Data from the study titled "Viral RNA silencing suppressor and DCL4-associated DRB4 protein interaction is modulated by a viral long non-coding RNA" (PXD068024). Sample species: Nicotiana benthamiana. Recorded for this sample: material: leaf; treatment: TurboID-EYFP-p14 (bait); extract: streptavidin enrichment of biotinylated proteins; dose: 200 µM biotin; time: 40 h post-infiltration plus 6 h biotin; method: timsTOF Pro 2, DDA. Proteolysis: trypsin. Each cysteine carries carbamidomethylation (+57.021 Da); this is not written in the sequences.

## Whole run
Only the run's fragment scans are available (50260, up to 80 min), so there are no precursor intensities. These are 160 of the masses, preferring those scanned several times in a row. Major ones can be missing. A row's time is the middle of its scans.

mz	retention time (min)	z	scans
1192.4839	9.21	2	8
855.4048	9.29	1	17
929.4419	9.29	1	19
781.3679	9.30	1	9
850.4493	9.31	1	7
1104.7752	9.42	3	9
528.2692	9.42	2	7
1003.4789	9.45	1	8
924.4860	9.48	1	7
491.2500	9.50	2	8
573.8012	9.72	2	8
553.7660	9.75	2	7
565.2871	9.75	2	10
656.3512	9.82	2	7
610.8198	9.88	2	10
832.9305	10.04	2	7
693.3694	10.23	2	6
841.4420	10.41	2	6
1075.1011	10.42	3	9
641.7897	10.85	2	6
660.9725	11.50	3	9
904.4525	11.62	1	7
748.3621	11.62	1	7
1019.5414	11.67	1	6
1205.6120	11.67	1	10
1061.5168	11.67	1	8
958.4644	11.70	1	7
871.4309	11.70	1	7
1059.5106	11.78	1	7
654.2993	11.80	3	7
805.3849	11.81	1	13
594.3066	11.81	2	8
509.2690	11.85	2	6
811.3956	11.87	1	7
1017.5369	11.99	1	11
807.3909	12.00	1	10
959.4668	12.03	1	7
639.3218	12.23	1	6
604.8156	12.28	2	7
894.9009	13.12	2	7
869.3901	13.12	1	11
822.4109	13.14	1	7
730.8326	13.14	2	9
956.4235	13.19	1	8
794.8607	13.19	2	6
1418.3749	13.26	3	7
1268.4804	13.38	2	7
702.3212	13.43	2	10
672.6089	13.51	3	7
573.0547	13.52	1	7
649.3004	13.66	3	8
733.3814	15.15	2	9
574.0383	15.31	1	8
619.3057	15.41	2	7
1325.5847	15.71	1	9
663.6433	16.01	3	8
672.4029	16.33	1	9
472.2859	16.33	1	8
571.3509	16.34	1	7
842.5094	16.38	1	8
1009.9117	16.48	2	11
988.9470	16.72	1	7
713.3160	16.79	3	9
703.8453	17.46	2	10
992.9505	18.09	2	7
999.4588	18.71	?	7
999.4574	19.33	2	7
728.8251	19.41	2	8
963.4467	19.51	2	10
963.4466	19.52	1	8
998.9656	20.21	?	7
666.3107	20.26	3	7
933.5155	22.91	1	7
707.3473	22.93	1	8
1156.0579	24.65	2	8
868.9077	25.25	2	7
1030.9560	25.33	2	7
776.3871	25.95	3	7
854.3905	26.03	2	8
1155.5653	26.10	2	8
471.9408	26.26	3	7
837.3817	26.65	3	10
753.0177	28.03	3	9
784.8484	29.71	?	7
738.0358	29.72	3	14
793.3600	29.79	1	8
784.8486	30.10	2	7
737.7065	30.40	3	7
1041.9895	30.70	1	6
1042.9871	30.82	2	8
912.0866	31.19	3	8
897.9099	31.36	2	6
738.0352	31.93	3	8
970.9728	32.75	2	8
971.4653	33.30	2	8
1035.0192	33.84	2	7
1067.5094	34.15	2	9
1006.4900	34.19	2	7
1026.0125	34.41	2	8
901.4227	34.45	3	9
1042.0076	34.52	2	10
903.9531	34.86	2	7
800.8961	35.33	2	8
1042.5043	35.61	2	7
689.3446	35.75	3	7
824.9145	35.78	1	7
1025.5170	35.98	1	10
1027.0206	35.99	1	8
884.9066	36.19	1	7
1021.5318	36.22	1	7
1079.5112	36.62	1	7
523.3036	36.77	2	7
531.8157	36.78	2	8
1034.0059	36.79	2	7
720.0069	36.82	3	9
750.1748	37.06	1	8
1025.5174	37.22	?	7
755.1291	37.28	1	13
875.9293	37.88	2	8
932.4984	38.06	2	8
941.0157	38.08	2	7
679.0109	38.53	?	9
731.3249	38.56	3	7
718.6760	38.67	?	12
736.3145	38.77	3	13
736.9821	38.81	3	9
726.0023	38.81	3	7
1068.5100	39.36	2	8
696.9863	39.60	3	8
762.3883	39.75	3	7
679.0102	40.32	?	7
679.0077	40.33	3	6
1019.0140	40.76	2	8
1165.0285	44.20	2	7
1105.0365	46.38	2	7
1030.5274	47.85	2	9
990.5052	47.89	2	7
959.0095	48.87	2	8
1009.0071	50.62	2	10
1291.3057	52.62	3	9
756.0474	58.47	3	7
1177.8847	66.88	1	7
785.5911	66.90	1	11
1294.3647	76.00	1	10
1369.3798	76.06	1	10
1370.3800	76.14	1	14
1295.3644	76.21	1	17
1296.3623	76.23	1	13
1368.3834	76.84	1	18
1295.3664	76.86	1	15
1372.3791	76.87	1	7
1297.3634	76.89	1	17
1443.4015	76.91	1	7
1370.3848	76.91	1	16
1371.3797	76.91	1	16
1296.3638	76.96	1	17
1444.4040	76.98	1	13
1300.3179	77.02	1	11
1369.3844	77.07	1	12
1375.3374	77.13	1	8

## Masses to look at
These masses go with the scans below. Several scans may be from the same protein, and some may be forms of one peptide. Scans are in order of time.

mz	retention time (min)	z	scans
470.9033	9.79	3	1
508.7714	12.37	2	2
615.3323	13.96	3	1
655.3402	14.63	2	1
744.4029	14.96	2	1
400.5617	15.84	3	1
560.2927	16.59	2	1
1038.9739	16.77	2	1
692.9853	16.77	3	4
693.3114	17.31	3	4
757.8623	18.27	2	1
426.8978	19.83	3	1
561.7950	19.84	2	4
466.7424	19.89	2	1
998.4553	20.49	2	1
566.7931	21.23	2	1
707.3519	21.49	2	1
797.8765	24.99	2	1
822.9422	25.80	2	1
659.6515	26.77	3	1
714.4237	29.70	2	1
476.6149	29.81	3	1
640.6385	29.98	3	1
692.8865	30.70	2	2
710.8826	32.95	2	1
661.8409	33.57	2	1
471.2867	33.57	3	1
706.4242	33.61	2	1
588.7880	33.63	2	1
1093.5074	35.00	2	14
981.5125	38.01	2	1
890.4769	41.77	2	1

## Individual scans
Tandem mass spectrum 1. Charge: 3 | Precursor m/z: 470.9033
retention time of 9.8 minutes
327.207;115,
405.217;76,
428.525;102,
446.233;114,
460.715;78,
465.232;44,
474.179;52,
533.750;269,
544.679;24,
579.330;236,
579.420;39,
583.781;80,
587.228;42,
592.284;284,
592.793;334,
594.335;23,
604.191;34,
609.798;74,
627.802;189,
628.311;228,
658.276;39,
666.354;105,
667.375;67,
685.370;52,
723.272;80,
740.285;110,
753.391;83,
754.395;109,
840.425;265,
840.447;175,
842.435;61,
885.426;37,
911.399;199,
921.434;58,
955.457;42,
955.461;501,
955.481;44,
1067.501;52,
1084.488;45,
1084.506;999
Candidate sequences:
* GVAVEDSSSPHGIR [0.99]
Marked peaks: b4 at 327.207 | prec-NH3+++ at 465.232 | b11++ at 533.750 | y5 at 579.330 | y11-NH3++ at 583.781 | y11++ at 592.284 | b13-H2O++ at 609.798 | y12++ at 627.802 | y6 at 666.354 | y7 at 753.391 | y8 at 840.425 | b10-H2O at 911.399 | y9 at 955.461 | y10 at 1084.506

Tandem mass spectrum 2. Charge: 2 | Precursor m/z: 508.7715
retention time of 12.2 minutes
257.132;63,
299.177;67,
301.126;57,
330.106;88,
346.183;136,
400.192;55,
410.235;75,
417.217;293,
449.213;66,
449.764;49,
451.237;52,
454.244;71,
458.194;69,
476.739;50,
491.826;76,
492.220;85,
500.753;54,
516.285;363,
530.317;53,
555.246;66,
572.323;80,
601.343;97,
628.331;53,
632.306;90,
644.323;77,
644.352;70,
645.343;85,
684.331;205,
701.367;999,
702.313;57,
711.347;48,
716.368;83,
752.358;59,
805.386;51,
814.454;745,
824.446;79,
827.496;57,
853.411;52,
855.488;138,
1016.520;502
Candidate sequences:
* AMIGQVAGGGR [0.99]
Marked peaks: y4 at 346.183 | y5-NH3 at 400.192 | y5 at 417.217 | y6 at 516.285 | y7 at 644.352 | y8-NH3 at 684.331 | y8 at 701.367 | b8-NH3 at 711.347 | y9 at 814.454

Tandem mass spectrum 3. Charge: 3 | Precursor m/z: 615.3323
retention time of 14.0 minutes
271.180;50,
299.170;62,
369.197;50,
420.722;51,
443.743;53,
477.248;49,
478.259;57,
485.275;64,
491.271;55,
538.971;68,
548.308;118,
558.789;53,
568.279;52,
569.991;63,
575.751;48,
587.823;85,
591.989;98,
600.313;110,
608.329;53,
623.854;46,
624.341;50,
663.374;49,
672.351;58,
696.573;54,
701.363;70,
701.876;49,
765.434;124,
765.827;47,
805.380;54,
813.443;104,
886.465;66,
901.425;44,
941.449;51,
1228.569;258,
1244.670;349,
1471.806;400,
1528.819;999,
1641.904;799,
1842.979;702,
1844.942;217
Relative to scan 2, this peptide measures about 827.45 Da heavier. Moved by the same mass: that scan's y5 to 1244.670 (y12 here), y7 to 1471.806 (y14 here), y8 to 1528.819 (y15 here), y9 to 1641.904 (y16 here).
Candidate sequences:
* AMIGQVAGGGRTEKPMLK [0.60]
* anything else [0.40]
Marked peaks: int IGQ at 299.170 | b6 at 600.313 | y13-H2O++ at 663.374 | y12 at 1244.670 | y14 at 1471.806 | y15 at 1528.819 | y16 at 1641.904

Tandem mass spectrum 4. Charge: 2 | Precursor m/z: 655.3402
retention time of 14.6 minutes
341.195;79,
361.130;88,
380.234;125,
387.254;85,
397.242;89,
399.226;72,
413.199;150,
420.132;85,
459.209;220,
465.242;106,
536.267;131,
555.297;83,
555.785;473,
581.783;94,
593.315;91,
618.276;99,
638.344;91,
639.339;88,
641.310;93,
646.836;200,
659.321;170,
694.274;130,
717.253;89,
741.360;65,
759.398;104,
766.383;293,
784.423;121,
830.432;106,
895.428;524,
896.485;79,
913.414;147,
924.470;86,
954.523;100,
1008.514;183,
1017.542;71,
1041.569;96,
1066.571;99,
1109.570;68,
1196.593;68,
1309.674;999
Candidate sequences:
* SLTLEDVPNHGK [0.99]
Marked peaks: y3 at 341.195 | b4-H2O at 397.242 | int TLED at 459.209 | b6-H2O at 641.310 | prec-NH3++ at 646.836 | b6 at 659.321 | y7 at 766.383 | y8 at 895.428 | y9 at 1008.514 | y10 at 1109.570 | prec at 1309.674

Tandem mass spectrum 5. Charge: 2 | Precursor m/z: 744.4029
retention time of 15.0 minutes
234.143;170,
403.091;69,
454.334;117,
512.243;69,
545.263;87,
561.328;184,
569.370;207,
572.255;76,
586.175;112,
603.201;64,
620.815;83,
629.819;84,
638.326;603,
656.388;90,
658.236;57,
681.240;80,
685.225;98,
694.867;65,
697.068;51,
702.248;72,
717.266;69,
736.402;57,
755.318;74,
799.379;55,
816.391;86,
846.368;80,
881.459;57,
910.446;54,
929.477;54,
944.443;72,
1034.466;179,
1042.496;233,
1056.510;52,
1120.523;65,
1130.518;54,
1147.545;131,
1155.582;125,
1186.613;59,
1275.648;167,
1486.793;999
Candidate sequences:
* VLKLDNDEEVVSK [0.99]
Marked peaks: y2 at 234.143 | b4 at 454.334 | y5 at 561.328 | b5 at 569.370 | y11-NH3++ at 629.819 | y11++ at 638.326 | y12++ at 694.867 | b8-NH3 at 910.446 | y9 at 1034.466 | b9 at 1056.510 | y10-NH3 at 1130.518 | y10 at 1147.545 | b10 at 1155.582 | y11 at 1275.648

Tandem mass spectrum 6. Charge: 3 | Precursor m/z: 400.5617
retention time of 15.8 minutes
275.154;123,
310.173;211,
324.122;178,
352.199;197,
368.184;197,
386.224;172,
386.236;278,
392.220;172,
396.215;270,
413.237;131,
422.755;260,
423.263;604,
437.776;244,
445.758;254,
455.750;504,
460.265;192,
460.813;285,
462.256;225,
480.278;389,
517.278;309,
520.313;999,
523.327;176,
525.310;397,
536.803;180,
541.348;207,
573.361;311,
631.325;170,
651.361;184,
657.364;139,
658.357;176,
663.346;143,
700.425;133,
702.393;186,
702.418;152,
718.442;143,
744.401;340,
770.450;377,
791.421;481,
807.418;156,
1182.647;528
Candidate sequences:
* QLSTLHPIYK [0.75]
* anything else [0.25]
Marked peaks: y2 at 310.173 | int TLH at 352.199 | y3 at 423.263 | b8++ at 445.758 | y4 at 520.313 | b5-H2O at 525.310 | y5 at 657.364 | b6-NH3 at 663.346 | y6 at 770.450

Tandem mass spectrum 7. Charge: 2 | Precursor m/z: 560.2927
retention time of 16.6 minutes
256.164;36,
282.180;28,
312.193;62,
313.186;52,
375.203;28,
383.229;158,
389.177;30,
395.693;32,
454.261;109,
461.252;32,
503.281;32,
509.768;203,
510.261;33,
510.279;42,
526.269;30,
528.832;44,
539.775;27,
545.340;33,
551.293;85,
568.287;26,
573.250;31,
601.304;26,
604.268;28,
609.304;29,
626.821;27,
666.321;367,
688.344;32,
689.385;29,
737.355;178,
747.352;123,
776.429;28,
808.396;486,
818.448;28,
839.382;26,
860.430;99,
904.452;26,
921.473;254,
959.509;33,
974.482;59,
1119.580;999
Candidate sequences:
* TPIAAGESAFR [0.99]
Marked peaks: int IAA at 256.164 | int PIA at 282.180 | b3 at 312.193 | int IAAG at 313.186 | b4 at 383.229 | y8-H2O++ at 395.693 | b5 at 454.261 | y9++ at 461.252 | y10++ at 509.768 | prec-H2O++ at 551.293 | y5 at 609.304 | y6 at 666.321 | y7 at 737.355 | y8 at 808.396 | y9-NH3 at 904.452 | y9 at 921.473 | prec at 1119.580

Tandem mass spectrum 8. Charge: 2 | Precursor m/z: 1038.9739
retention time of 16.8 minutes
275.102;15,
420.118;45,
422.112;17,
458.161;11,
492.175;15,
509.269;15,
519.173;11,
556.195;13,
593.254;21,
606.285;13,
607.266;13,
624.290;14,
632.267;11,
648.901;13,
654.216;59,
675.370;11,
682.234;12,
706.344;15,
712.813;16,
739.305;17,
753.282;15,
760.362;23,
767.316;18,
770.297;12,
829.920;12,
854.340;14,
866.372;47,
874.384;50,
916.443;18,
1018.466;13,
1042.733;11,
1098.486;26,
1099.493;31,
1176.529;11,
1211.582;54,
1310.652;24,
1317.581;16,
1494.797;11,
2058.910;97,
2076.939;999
Candidate sequences:
* CSGDYAIVISHNPDNGTTR [0.90]
Marked peaks: b4 at 420.118 | y11++ at 606.285 | b6 at 654.216 | a7 at 739.305 | y7 at 760.362 | b7 at 767.316 | b8 at 866.372 | y8 at 874.384 | y10 at 1098.486 | y10 13C at 1099.493 | y11 at 1211.582 | y12 at 1310.652 | b12 at 1317.581 | prec at 2076.939

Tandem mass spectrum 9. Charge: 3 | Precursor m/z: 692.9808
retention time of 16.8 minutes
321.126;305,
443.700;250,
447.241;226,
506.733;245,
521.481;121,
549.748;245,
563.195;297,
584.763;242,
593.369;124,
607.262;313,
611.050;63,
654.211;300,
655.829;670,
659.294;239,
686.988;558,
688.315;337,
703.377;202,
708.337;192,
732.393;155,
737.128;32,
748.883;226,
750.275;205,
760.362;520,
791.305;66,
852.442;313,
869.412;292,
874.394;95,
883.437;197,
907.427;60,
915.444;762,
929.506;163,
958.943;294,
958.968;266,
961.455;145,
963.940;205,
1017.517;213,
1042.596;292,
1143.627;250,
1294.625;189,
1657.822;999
The same neutral mass as scan 8, in a different charge state and at about the same time. Shared peaks include scan 8's b6, y7 and y8.
Candidate sequences:
* CSGDYAIVISHNPDNGTTR [0.90]
Marked peaks: y10++ at 549.748 | b6 at 654.211 | y12++ at 655.829 | b12++ at 659.294 | prec-H2O+++ at 686.988 | y7 at 760.362 | y8 at 874.394 | y17++ at 915.444 | y18++ at 958.968 | b9-H2O at 961.455 | y15 at 1657.822

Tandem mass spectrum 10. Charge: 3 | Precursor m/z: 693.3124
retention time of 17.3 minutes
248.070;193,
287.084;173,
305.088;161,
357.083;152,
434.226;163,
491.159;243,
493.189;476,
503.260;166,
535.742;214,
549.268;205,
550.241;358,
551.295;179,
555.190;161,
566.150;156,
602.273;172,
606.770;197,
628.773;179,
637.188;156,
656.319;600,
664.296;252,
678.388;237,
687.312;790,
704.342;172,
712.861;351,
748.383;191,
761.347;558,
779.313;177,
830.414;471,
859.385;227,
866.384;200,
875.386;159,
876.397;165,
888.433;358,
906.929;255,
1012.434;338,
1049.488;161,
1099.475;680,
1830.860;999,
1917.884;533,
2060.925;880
Against scan 8, the neutral mass is about 0.98 Da heavier. Shared peaks include that scan's b8. Moved by the same mass: that scan's y7 to 761.347, y8 to 875.386, y10 to 1099.475.
Candidate sequences:
* CSGDYAIVISHNPDN[+0.9840]GTTR [0.90]
Marked peaks: b2 at 248.070 | b3-H2O at 287.084 | b3 at 305.088 | y5 at 549.268 | y10++ at 550.241 | b11++ at 602.273 | y12++ at 656.319 | y6 at 664.296 | prec-H2O+++ at 687.312 | y13-NH3++ at 704.342 | y13++ at 712.861 | y14++ at 748.383 | y7 at 761.347 | b8 at 866.384 | y8 at 875.386 | y8 13C at 876.397 | y17-H2O++ at 906.929 | y9 at 1012.434 | y10 at 1099.475 | y17 at 1830.860 | y18 at 1917.884

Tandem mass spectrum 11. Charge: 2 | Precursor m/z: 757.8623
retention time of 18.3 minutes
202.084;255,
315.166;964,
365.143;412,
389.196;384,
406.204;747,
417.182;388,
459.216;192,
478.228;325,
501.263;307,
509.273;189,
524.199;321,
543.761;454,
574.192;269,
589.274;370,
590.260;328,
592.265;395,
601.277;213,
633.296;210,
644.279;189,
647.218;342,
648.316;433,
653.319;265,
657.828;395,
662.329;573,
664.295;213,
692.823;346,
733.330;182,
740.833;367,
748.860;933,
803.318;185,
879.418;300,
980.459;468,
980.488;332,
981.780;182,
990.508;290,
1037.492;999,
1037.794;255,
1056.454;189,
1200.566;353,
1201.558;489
Candidate sequences:
* SNLYGTSDASICVK [0.90]
Marked peaks: b2 at 202.084 | b3 at 315.166 | y3 at 406.204 | b4 at 478.228 | y11-NH3++ at 592.265 | y12-H2O++ at 648.316 | prec-H2O++ at 748.860 | y8 at 879.418 | y9 at 980.459 | y10 at 1037.492 | y11 at 1200.566

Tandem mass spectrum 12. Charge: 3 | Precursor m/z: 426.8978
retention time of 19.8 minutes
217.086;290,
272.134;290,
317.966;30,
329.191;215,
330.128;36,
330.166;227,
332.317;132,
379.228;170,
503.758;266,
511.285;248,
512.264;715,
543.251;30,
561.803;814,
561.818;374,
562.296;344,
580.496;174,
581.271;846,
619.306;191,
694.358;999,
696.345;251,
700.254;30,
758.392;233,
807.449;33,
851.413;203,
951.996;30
Candidate sequences:
* GVVSEIIHDPGR [0.99]
Marked peaks: y3 at 329.191 | int SEI at 330.166 | y9-NH3++ at 503.758 | y9++ at 512.264 | y10++ at 561.803 | y5 at 581.271 | y6 at 694.358 | y7 at 807.449

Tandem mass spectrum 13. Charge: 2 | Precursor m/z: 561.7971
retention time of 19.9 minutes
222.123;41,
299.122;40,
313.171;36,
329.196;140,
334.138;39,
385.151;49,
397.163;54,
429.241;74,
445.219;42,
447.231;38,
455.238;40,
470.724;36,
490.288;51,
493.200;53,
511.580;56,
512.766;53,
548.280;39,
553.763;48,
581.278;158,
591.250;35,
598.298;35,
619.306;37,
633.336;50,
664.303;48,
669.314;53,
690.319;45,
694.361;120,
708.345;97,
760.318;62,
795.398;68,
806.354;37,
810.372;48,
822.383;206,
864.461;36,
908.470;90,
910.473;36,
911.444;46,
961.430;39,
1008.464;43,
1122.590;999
Against scan 12, this peptide measures about 156.09 Da lighter. Recurring here: scan 12's y3, y5 and y6.
Candidate sequences:
* VSEIIHDPGR [0.55]
* anything else [0.45]
Marked peaks: y3 at 329.196 | b4 at 429.241 | y5 at 581.278 | y6 at 694.361 | prec at 1122.590

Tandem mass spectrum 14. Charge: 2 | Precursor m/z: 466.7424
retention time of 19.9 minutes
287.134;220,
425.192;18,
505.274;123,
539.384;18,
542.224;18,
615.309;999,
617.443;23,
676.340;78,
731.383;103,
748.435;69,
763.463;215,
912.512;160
Candidate sequences:
* AKGDKDIW [0.45]
* anything else [0.55]
Marked peaks: b6 at 615.309 | y5 at 676.340

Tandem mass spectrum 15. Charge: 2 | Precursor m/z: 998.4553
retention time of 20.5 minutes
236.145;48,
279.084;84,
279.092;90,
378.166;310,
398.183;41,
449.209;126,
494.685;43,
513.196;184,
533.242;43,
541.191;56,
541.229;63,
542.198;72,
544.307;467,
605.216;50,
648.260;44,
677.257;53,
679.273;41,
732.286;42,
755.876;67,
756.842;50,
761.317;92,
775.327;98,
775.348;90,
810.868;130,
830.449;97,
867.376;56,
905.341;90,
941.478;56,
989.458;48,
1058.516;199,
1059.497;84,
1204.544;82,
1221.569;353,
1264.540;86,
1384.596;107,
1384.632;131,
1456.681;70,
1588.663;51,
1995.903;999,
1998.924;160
Candidate sequences:
* VYDYAYYNDLGDPDKGK [0.90]
Marked peaks: b3 at 378.166 | int YDYA at 513.196 | b4 at 541.229 | y5 at 544.307 | b6 at 775.327 | y15++ at 867.376 | y10 at 1058.516 | y11-NH3 at 1204.544 | y11 at 1221.569 | y12 at 1384.632 | prec at 1995.903

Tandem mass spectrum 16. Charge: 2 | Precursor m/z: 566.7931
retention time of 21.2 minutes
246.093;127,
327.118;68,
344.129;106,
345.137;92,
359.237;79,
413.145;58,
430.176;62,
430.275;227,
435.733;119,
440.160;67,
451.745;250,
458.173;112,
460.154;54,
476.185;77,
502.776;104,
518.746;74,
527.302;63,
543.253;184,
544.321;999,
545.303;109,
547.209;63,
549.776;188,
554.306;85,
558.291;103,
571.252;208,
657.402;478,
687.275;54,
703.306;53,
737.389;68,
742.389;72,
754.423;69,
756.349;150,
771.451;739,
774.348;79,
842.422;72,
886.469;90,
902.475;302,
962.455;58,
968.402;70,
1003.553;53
Candidate sequences:
* ETMNINALAR [0.99]
Marked peaks: b3-H2O at 344.129 | y3 at 359.237 | y4 at 430.275 | y8++ at 451.745 | b4-H2O at 458.173 | b4 at 476.185 | y5-NH3 at 527.302 | y5 at 544.321 | b5-H2O at 571.252 | y6 at 657.402 | b6 at 703.306 | y7-NH3 at 754.423 | b7-H2O at 756.349 | y7 at 771.451 | b7 at 774.348 | y8 at 902.475 | y9 at 1003.553

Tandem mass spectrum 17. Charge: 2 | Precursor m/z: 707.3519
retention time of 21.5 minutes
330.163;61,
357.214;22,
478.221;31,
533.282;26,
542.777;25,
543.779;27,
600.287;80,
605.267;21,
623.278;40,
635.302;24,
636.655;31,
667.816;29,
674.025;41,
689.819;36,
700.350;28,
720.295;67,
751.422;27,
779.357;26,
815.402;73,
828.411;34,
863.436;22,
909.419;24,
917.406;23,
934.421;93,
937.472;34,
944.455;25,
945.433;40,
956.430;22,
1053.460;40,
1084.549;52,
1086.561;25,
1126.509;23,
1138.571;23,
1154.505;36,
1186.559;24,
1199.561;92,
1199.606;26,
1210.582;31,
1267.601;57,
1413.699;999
Candidate sequences:
* TLDFGERN[+0.9840]GYLK [0.98]
Marked peaks: b3 at 330.163 | y9++ at 542.777 | y10++ at 600.287 | y6 at 751.422 | y7-NH3 at 863.436 | b8-NH3 at 917.406 | b8 at 934.421 | y8 at 937.472 | y9 at 1084.549 | a10 at 1126.509 | b10 at 1154.505 | y10 at 1199.561 | b11 at 1267.601 | prec at 1413.699

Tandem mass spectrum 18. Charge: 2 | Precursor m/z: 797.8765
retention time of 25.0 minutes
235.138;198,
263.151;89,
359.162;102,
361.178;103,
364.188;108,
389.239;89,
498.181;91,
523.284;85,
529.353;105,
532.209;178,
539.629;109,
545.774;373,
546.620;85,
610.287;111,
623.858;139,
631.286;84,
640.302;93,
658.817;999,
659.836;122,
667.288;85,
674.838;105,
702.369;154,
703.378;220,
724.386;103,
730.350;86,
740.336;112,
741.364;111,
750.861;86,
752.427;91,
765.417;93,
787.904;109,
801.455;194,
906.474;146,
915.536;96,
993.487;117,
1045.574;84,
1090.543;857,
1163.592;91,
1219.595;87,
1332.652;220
Candidate sequences:
* FMPEPGSPAYEELK [0.90]
Marked peaks: y3 at 389.239 | y10++ at 545.774 | y11++ at 610.287 | y12++ at 658.817 | y9 at 993.487 | y10 at 1090.543 | y11 at 1219.595

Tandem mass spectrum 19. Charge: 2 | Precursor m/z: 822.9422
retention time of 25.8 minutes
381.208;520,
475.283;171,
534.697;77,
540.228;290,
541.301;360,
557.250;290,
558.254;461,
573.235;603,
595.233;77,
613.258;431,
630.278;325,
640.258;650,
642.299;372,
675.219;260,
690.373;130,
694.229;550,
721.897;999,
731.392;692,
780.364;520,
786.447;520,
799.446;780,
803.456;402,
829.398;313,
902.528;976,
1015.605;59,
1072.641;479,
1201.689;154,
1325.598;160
Candidate sequences:
* VSQEEGIVLNTIQSK [0.99]
Marked peaks: y4 at 475.283 | b6-NH3 at 613.258 | b6 at 630.278 | y6 at 690.373 | y7-NH3 at 786.447 | y7 at 803.456 | y8 at 902.528 | y9 at 1015.605 | y10 at 1072.641 | y11 at 1201.689

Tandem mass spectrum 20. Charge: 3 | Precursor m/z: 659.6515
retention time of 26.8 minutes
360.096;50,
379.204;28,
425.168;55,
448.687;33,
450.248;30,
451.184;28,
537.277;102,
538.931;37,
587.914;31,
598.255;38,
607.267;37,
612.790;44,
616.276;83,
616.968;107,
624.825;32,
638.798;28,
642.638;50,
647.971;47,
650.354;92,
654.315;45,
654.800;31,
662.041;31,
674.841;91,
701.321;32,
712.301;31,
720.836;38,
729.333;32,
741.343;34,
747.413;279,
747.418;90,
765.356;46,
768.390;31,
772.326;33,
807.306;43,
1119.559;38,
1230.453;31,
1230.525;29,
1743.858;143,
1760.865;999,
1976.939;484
Candidate sequences:
* ESPEWTKDQEPLSAFGR [0.99]
Marked peaks: y3 at 379.204 | b4-H2O at 425.168 | y4 at 450.248 | y5 at 537.277 | y6 at 650.354 | y12++ at 674.841 | b6-H2O at 712.301 | b12++ at 720.836 | y7 at 747.413 | y10 at 1119.559 | b10 at 1230.525 | y15-NH3 at 1743.858 | y15 at 1760.865 | prec at 1976.939

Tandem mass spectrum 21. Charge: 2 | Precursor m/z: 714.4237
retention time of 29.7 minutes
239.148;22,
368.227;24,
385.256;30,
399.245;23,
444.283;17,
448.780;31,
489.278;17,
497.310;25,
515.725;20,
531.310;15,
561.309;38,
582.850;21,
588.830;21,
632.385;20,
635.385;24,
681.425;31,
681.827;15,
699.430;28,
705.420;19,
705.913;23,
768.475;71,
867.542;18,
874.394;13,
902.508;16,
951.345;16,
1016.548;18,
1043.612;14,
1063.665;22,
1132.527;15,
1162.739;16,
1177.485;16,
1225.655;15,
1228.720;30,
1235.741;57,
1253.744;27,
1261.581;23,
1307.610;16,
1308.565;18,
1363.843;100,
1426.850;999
Candidate sequences:
* KATLM[+15.9949]VGNVLPLR [0.90]
Marked peaks: y3-NH3 at 368.227 | y3 at 385.256 | b5-CH4SO at 497.310 | b5 at 561.309 | prec-H2O++ at 705.420 | prec-NH3++ at 705.913 | y7 at 768.475 | y8 at 867.542 | b10 at 1043.612 | y10-CH4SO at 1063.665 | y11 at 1228.720 | b12-H2O at 1235.741 | b12 at 1253.744

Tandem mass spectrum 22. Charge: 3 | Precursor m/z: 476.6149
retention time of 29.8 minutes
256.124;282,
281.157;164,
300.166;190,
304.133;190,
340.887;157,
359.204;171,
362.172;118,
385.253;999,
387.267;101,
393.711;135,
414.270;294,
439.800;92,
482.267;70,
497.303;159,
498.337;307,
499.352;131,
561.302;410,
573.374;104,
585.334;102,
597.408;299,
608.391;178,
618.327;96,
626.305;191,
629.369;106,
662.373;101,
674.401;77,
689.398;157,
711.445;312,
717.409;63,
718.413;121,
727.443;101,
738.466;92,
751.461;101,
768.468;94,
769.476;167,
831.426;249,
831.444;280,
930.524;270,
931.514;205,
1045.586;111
Same neutral mass as scan 21, in a different charge state and at about the same time. Shared peaks include scan 21's b5, y3 and y7.
Candidate sequences:
* KATLM[+15.9949]VGNVLPLR [0.99]
Marked peaks: b5++ at 281.157 | int M[+15.9949]VG at 304.133 | b7++ at 359.204 | int TLM[+15.9949] at 362.172 | y3 at 385.253 | b4 at 414.270 | y4 at 498.337 | b5 at 561.302 | y5 at 597.408 | a7 at 689.398 | y6 at 711.445 | b7 at 717.409 | y7-NH3 at 751.461 | y7 at 768.468 | b8 at 831.444 | b9 at 930.524

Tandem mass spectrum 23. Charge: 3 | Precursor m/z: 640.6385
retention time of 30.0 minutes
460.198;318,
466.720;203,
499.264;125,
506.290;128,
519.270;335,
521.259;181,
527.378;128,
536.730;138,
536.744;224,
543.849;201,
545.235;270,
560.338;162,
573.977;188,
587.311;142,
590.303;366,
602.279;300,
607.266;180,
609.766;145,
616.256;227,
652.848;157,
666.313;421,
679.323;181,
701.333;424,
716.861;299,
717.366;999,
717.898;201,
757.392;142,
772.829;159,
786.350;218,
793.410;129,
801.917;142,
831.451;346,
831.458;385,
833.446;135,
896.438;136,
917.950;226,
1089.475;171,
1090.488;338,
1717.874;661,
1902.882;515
Candidate sequences:
* SDDAVQKDTELQAWWK [0.90]
Marked peaks: int LQAW at 499.264 | y3 at 519.270 | b10-NH3++ at 536.730 | b10++ at 545.235 | y4 at 590.303 | b6 at 616.256 | y10++ at 652.848 | b13++ at 701.333 | y11++ at 716.861 | y12-H2O++ at 757.392 | y13-NH3++ at 793.410 | y13++ at 801.917 | y6 at 831.451 | b10 at 1089.475 | y14 at 1717.874

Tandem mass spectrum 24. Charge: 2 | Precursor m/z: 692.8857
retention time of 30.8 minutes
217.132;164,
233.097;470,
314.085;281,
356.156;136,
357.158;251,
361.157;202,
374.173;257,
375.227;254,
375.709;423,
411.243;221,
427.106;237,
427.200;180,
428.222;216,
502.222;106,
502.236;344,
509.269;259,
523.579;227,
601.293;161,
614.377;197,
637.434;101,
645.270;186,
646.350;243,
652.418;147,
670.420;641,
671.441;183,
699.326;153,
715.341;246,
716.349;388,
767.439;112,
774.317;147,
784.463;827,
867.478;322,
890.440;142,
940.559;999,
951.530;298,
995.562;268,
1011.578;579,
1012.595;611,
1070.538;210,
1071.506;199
Candidate sequences:
* EMLAGVNPVVISR [0.90]
Marked peaks: a2 at 233.097 | b3-H2O at 356.156 | b3 at 374.173 | y3 at 375.227 | b4-H2O at 427.200 | b5 at 502.236 | b6 at 601.293 | y6-H2O at 652.418 | y6 at 670.420 | b7 at 715.341 | y7-NH3 at 767.439 | y7 at 784.463 | y9 at 940.559 | y10 at 1011.578

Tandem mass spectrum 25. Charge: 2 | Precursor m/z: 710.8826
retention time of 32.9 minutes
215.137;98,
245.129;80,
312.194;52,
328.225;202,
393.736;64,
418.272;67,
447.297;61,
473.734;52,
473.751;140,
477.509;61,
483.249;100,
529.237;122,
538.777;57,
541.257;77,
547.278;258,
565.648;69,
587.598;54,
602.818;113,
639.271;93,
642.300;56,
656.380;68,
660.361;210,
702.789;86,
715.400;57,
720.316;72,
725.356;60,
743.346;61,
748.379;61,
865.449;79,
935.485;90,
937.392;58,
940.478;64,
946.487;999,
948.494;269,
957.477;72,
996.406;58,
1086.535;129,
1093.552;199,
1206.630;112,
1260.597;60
Candidate sequences:
* TLLFPTSEGGLTGK [0.99]
Marked peaks: b2 at 215.137 | int FP at 245.129 | b3 at 328.225 | y4 at 418.272 | y10++ at 473.751 | y11-NH3++ at 538.777 | y11++ at 547.278 | y13++ at 660.361 | y8 at 748.379 | b9 at 946.487 | y11 at 1093.552 | y12 at 1206.630

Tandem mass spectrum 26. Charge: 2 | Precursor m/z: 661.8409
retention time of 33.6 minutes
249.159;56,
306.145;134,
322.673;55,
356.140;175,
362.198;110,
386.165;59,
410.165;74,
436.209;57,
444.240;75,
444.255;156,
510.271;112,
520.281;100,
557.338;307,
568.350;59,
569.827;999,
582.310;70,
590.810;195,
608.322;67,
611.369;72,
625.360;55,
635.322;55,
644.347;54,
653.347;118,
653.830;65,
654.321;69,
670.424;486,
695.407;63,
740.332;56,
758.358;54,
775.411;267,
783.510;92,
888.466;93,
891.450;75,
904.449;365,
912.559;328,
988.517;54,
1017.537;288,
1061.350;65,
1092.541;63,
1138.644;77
Candidate sequences:
* AAYLENWLTNK [0.99]
Marked peaks: b3 at 306.145 | y5-NH3++ at 322.673 | y3 at 362.198 | y9++ at 590.810 | y5-NH3 at 644.347 | y6 at 775.411 | y7 at 904.449 | y8 at 1017.537
Looks chimeric with: AIPEEIILPATR, charge 2, m/z 661.89; its peaks: y4 at 444.255 | y5 at 557.338 | b6 at 653.347 | y6 at 670.424 | y7 at 783.510 | y10 at 1138.644

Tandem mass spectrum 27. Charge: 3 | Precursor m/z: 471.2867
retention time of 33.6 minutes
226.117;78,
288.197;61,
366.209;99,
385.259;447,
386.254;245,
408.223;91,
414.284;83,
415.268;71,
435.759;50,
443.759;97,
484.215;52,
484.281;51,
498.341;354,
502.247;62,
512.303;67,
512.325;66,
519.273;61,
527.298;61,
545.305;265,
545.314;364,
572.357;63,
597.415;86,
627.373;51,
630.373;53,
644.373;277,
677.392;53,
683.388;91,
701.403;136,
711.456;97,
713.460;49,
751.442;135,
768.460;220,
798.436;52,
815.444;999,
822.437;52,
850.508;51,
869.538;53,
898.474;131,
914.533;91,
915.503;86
Compared with scan 22, this peptide measures about 15.98 Da lighter. Shared peaks include that scan's y3, y4, y5, y6 and y7. Shifted by that mass: scan 22's b5 to 545.314, b8 to 815.444.
Candidate sequences:
* KATLMVGNVLPLR [0.99]
Marked peaks: y3 at 385.259 | b8++ at 408.223 | y4 at 498.341 | b5-H2O at 527.298 | b5 at 545.314 | y5 at 597.415 | b6 at 644.373 | b7-H2O at 683.388 | b7 at 701.403 | y6 at 711.456 | y7-NH3 at 751.442 | y7 at 768.460 | b8 at 815.444 | y8-NH3 at 850.508

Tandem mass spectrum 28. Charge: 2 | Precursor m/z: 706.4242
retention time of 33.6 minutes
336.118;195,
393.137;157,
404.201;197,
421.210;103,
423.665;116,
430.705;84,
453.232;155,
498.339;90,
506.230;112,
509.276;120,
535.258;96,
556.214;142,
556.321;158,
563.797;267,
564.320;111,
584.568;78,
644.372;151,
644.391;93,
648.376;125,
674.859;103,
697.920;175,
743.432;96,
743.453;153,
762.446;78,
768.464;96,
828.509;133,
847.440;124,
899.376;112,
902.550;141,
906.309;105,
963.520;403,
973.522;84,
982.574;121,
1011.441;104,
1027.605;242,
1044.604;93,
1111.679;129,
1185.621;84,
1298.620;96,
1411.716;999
Same neutral mass as scan 27, at another charge and at about the same time. The peaks in common include scan 27's b6, y4 and y7.
Candidate sequences:
* KATLMVGNVLPLR [0.90]
Marked peaks: y4 at 498.339 | b6 at 644.372 | prec-NH3++ at 697.920 | y7 at 768.464 | b10 at 1027.605 | y10 at 1111.679

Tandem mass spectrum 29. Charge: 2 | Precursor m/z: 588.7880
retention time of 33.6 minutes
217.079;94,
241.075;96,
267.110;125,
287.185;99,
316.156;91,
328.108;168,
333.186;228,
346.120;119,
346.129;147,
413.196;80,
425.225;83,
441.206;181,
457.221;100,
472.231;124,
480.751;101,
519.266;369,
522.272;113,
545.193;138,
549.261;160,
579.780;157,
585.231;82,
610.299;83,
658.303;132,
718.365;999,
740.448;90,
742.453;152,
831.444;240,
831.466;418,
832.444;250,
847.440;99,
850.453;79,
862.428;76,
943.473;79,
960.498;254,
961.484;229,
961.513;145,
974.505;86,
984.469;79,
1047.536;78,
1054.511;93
Candidate sequences:
* DTELQAWWK [0.99]
Marked peaks: b2 at 217.079 | b3-H2O at 328.108 | y2 at 333.186 | b3 at 346.120 | b4-H2O at 441.206 | y7-NH3++ at 472.231 | y7++ at 480.751 | y3 at 519.266 | y8-H2O++ at 522.272 | prec-H2O++ at 579.780 | b6 at 658.303 | y5 at 718.365 | y6 at 831.444 | y6 13C at 832.444 | y7-NH3 at 943.473 | y7 at 960.498

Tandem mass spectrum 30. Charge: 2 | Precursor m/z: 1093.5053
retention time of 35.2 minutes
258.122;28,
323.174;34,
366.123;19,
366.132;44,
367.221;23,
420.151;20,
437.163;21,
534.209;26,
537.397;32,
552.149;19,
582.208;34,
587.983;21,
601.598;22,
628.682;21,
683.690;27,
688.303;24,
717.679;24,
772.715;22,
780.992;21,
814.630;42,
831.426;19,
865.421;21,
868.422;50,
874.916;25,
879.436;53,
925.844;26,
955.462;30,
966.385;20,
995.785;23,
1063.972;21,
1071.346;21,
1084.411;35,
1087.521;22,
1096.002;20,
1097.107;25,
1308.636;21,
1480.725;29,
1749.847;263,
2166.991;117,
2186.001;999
Candidate sequences: no peptide assigned

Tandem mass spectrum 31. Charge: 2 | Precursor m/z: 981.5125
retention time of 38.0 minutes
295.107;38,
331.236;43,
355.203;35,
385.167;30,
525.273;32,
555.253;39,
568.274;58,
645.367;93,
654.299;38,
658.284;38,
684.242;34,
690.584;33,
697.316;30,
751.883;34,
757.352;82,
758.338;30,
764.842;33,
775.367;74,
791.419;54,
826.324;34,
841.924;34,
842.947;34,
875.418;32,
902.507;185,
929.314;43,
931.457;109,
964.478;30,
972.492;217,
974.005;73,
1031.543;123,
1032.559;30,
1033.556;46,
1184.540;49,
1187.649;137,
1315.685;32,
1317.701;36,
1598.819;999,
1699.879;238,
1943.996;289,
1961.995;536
Candidate sequences:
* VYTPADQGVEGSIWQLAK [0.90]
Marked peaks: y3 at 331.236 | int PADQGV at 568.274 | y5 at 645.367 | b7-H2O at 757.352 | b7-NH3 at 758.338 | b7 at 775.367 | y16-NH3++ at 841.924 | y8 at 902.507 | b9 at 931.457 | prec-H2O++ at 972.492 | y9 at 1031.543 | y11 at 1187.649 | y12 at 1315.685 | y15 at 1598.819 | y16 at 1699.879 | prec at 1961.995

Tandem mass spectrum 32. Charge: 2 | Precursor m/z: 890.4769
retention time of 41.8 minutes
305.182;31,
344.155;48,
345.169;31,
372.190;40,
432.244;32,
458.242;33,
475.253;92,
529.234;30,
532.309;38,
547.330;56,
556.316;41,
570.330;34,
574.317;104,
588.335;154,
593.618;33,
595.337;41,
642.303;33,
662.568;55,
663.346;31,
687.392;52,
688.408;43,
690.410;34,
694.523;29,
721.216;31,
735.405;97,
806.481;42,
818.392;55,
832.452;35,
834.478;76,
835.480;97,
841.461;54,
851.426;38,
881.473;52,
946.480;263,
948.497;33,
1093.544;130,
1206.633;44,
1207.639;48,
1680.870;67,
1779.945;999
Relative to scan 25, this peptide measures about 359.19 Da heavier. Shared peaks include scan 25's y11 and y12. Moved by the same mass: scan 25's b2 to 574.317 (b5 here).
Candidate sequences:
* VPYTLLFPTSEGGLTGK [0.90]
Marked peaks: y3 at 305.182 | int PYTL at 475.253 | y6 at 532.309 | b5-H2O at 556.316 | b5 at 574.317 | int PYTLL at 588.335 | int PYTLLF at 735.405 | a7 at 806.481 | b7 at 834.478 | prec-H2O++ at 881.473 | y10 at 946.480 | y11 at 1093.544 | y12 at 1206.633 | y12 13C at 1207.639 | y16 at 1680.870 | prec at 1779.945

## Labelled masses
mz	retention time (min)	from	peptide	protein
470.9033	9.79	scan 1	GVAVEDSSSPHGIR	9-lox
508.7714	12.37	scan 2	AMIGQVAGGGR	60S ribosomal protein L8 (A0A1U7VYE1)
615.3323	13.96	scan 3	AMIGQVAGGGRTEKPMLK (uncertain)	60S ribosomal protein L8 (A0A1U7VYE1), if the peptide is right
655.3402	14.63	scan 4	SLTLEDVPNHGK	9-lox
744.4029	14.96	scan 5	VLKLDNDEEVVSK	HT1
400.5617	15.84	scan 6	QLSTLHPIYK (uncertain)	9-lox, if the peptide is right
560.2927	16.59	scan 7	TPIAAGESAFR	9-lox
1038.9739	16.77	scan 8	CSGDYAIVISHNPDNGTTR	60S ribosomal protein L8 (A0A1U7VYE1)
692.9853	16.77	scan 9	CSGDYAIVISHNPDNGTTR	60S ribosomal protein L8 (A0A1U7VYE1)
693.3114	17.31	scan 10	CSGDYAIVISHNPDN[+0.9840]GTTR	60S ribosomal protein L8 (A0A1U7VYE1)
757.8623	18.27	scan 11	SNLYGTSDASICVK	rpoA
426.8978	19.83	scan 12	GVVSEIIHDPGR	a variant or close relative of 60S ribosomal protein L8 (A0A1U7VYE1)
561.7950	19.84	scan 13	VSEIIHDPGR (uncertain)	a variant or close relative of 60S ribosomal protein L8 (A0A1U7VYE1), if the peptide is right
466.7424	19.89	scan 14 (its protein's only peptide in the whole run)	AKGDKDIW (only a guess)	Uncharacterized protein LOC104216271 isoform X2 (A0A1U7VI58), if the peptide is right (rests on one peptide)
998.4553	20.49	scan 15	VYDYAYYNDLGDPDKGK	9-lox
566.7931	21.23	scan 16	ETMNINALAR	9-lox
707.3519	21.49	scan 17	TLDFGERN[+0.9840]GYLK	60S ribosomal protein L8 (A0A1U7VYE1)
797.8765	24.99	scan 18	FMPEPGSPAYEELK	9-lox
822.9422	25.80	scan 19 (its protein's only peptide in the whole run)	VSQEEGIVLNTIQSK	Chloroplastic group IIB intron splicing facilitator CRS2, chloroplastic-like (A0A1S3ZVD0) (rests on one peptide)
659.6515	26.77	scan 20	ESPEWTKDQEPLSAFGR	9-lox
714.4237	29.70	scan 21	KATLM[+15.9949]VGNVLPLR	60S ribosomal protein L8 (A0A1U7VYE1)
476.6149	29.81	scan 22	KATLM[+15.9949]VGNVLPLR	60S ribosomal protein L8 (A0A1U7VYE1)
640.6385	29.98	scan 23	SDDAVQKDTELQAWWK	9-lox
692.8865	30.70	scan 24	EMLAGVNPVVISR	9-lox
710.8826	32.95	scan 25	TLLFPTSEGGLTGK	9-lox
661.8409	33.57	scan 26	AAYLENWLTNK	9-lox
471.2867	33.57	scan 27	KATLMVGNVLPLR	60S ribosomal protein L8 (A0A1U7VYE1)
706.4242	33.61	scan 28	KATLMVGNVLPLR	60S ribosomal protein L8 (A0A1U7VYE1)
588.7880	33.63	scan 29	DTELQAWWK	9-lox
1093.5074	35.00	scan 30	unassigned	-
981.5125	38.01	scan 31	VYTPADQGVEGSIWQLAK	9-lox
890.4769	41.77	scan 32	VPYTLLFPTSEGGLTGK	9-lox

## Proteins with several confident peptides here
- Scans 1, 4, 7, 15, 16, 18, 20, 23, 24, 25, 26, 29, 31 and 32: 14 peptides of Lipoxygenase (9-lox, R4S2V6, Nicotiana benthamiana). These scans cover residues 75-96, 126-137, 198-214, 371-383, 490-507, 558-567, 613-626, 659-674, 738-751, 792-808 and 838-854 of its 862 residues. Scan 6 may belong here too.
- Scans 2, 8, 9, 10, 12, 17, 21, 22, 27 and 28: 5 peptides of 60S ribosomal protein L8 (LOC104220747, A0A1U7VYE1, Nicotiana sylvestris) or of its close relatives. Scans 3 and 13 may belong here too.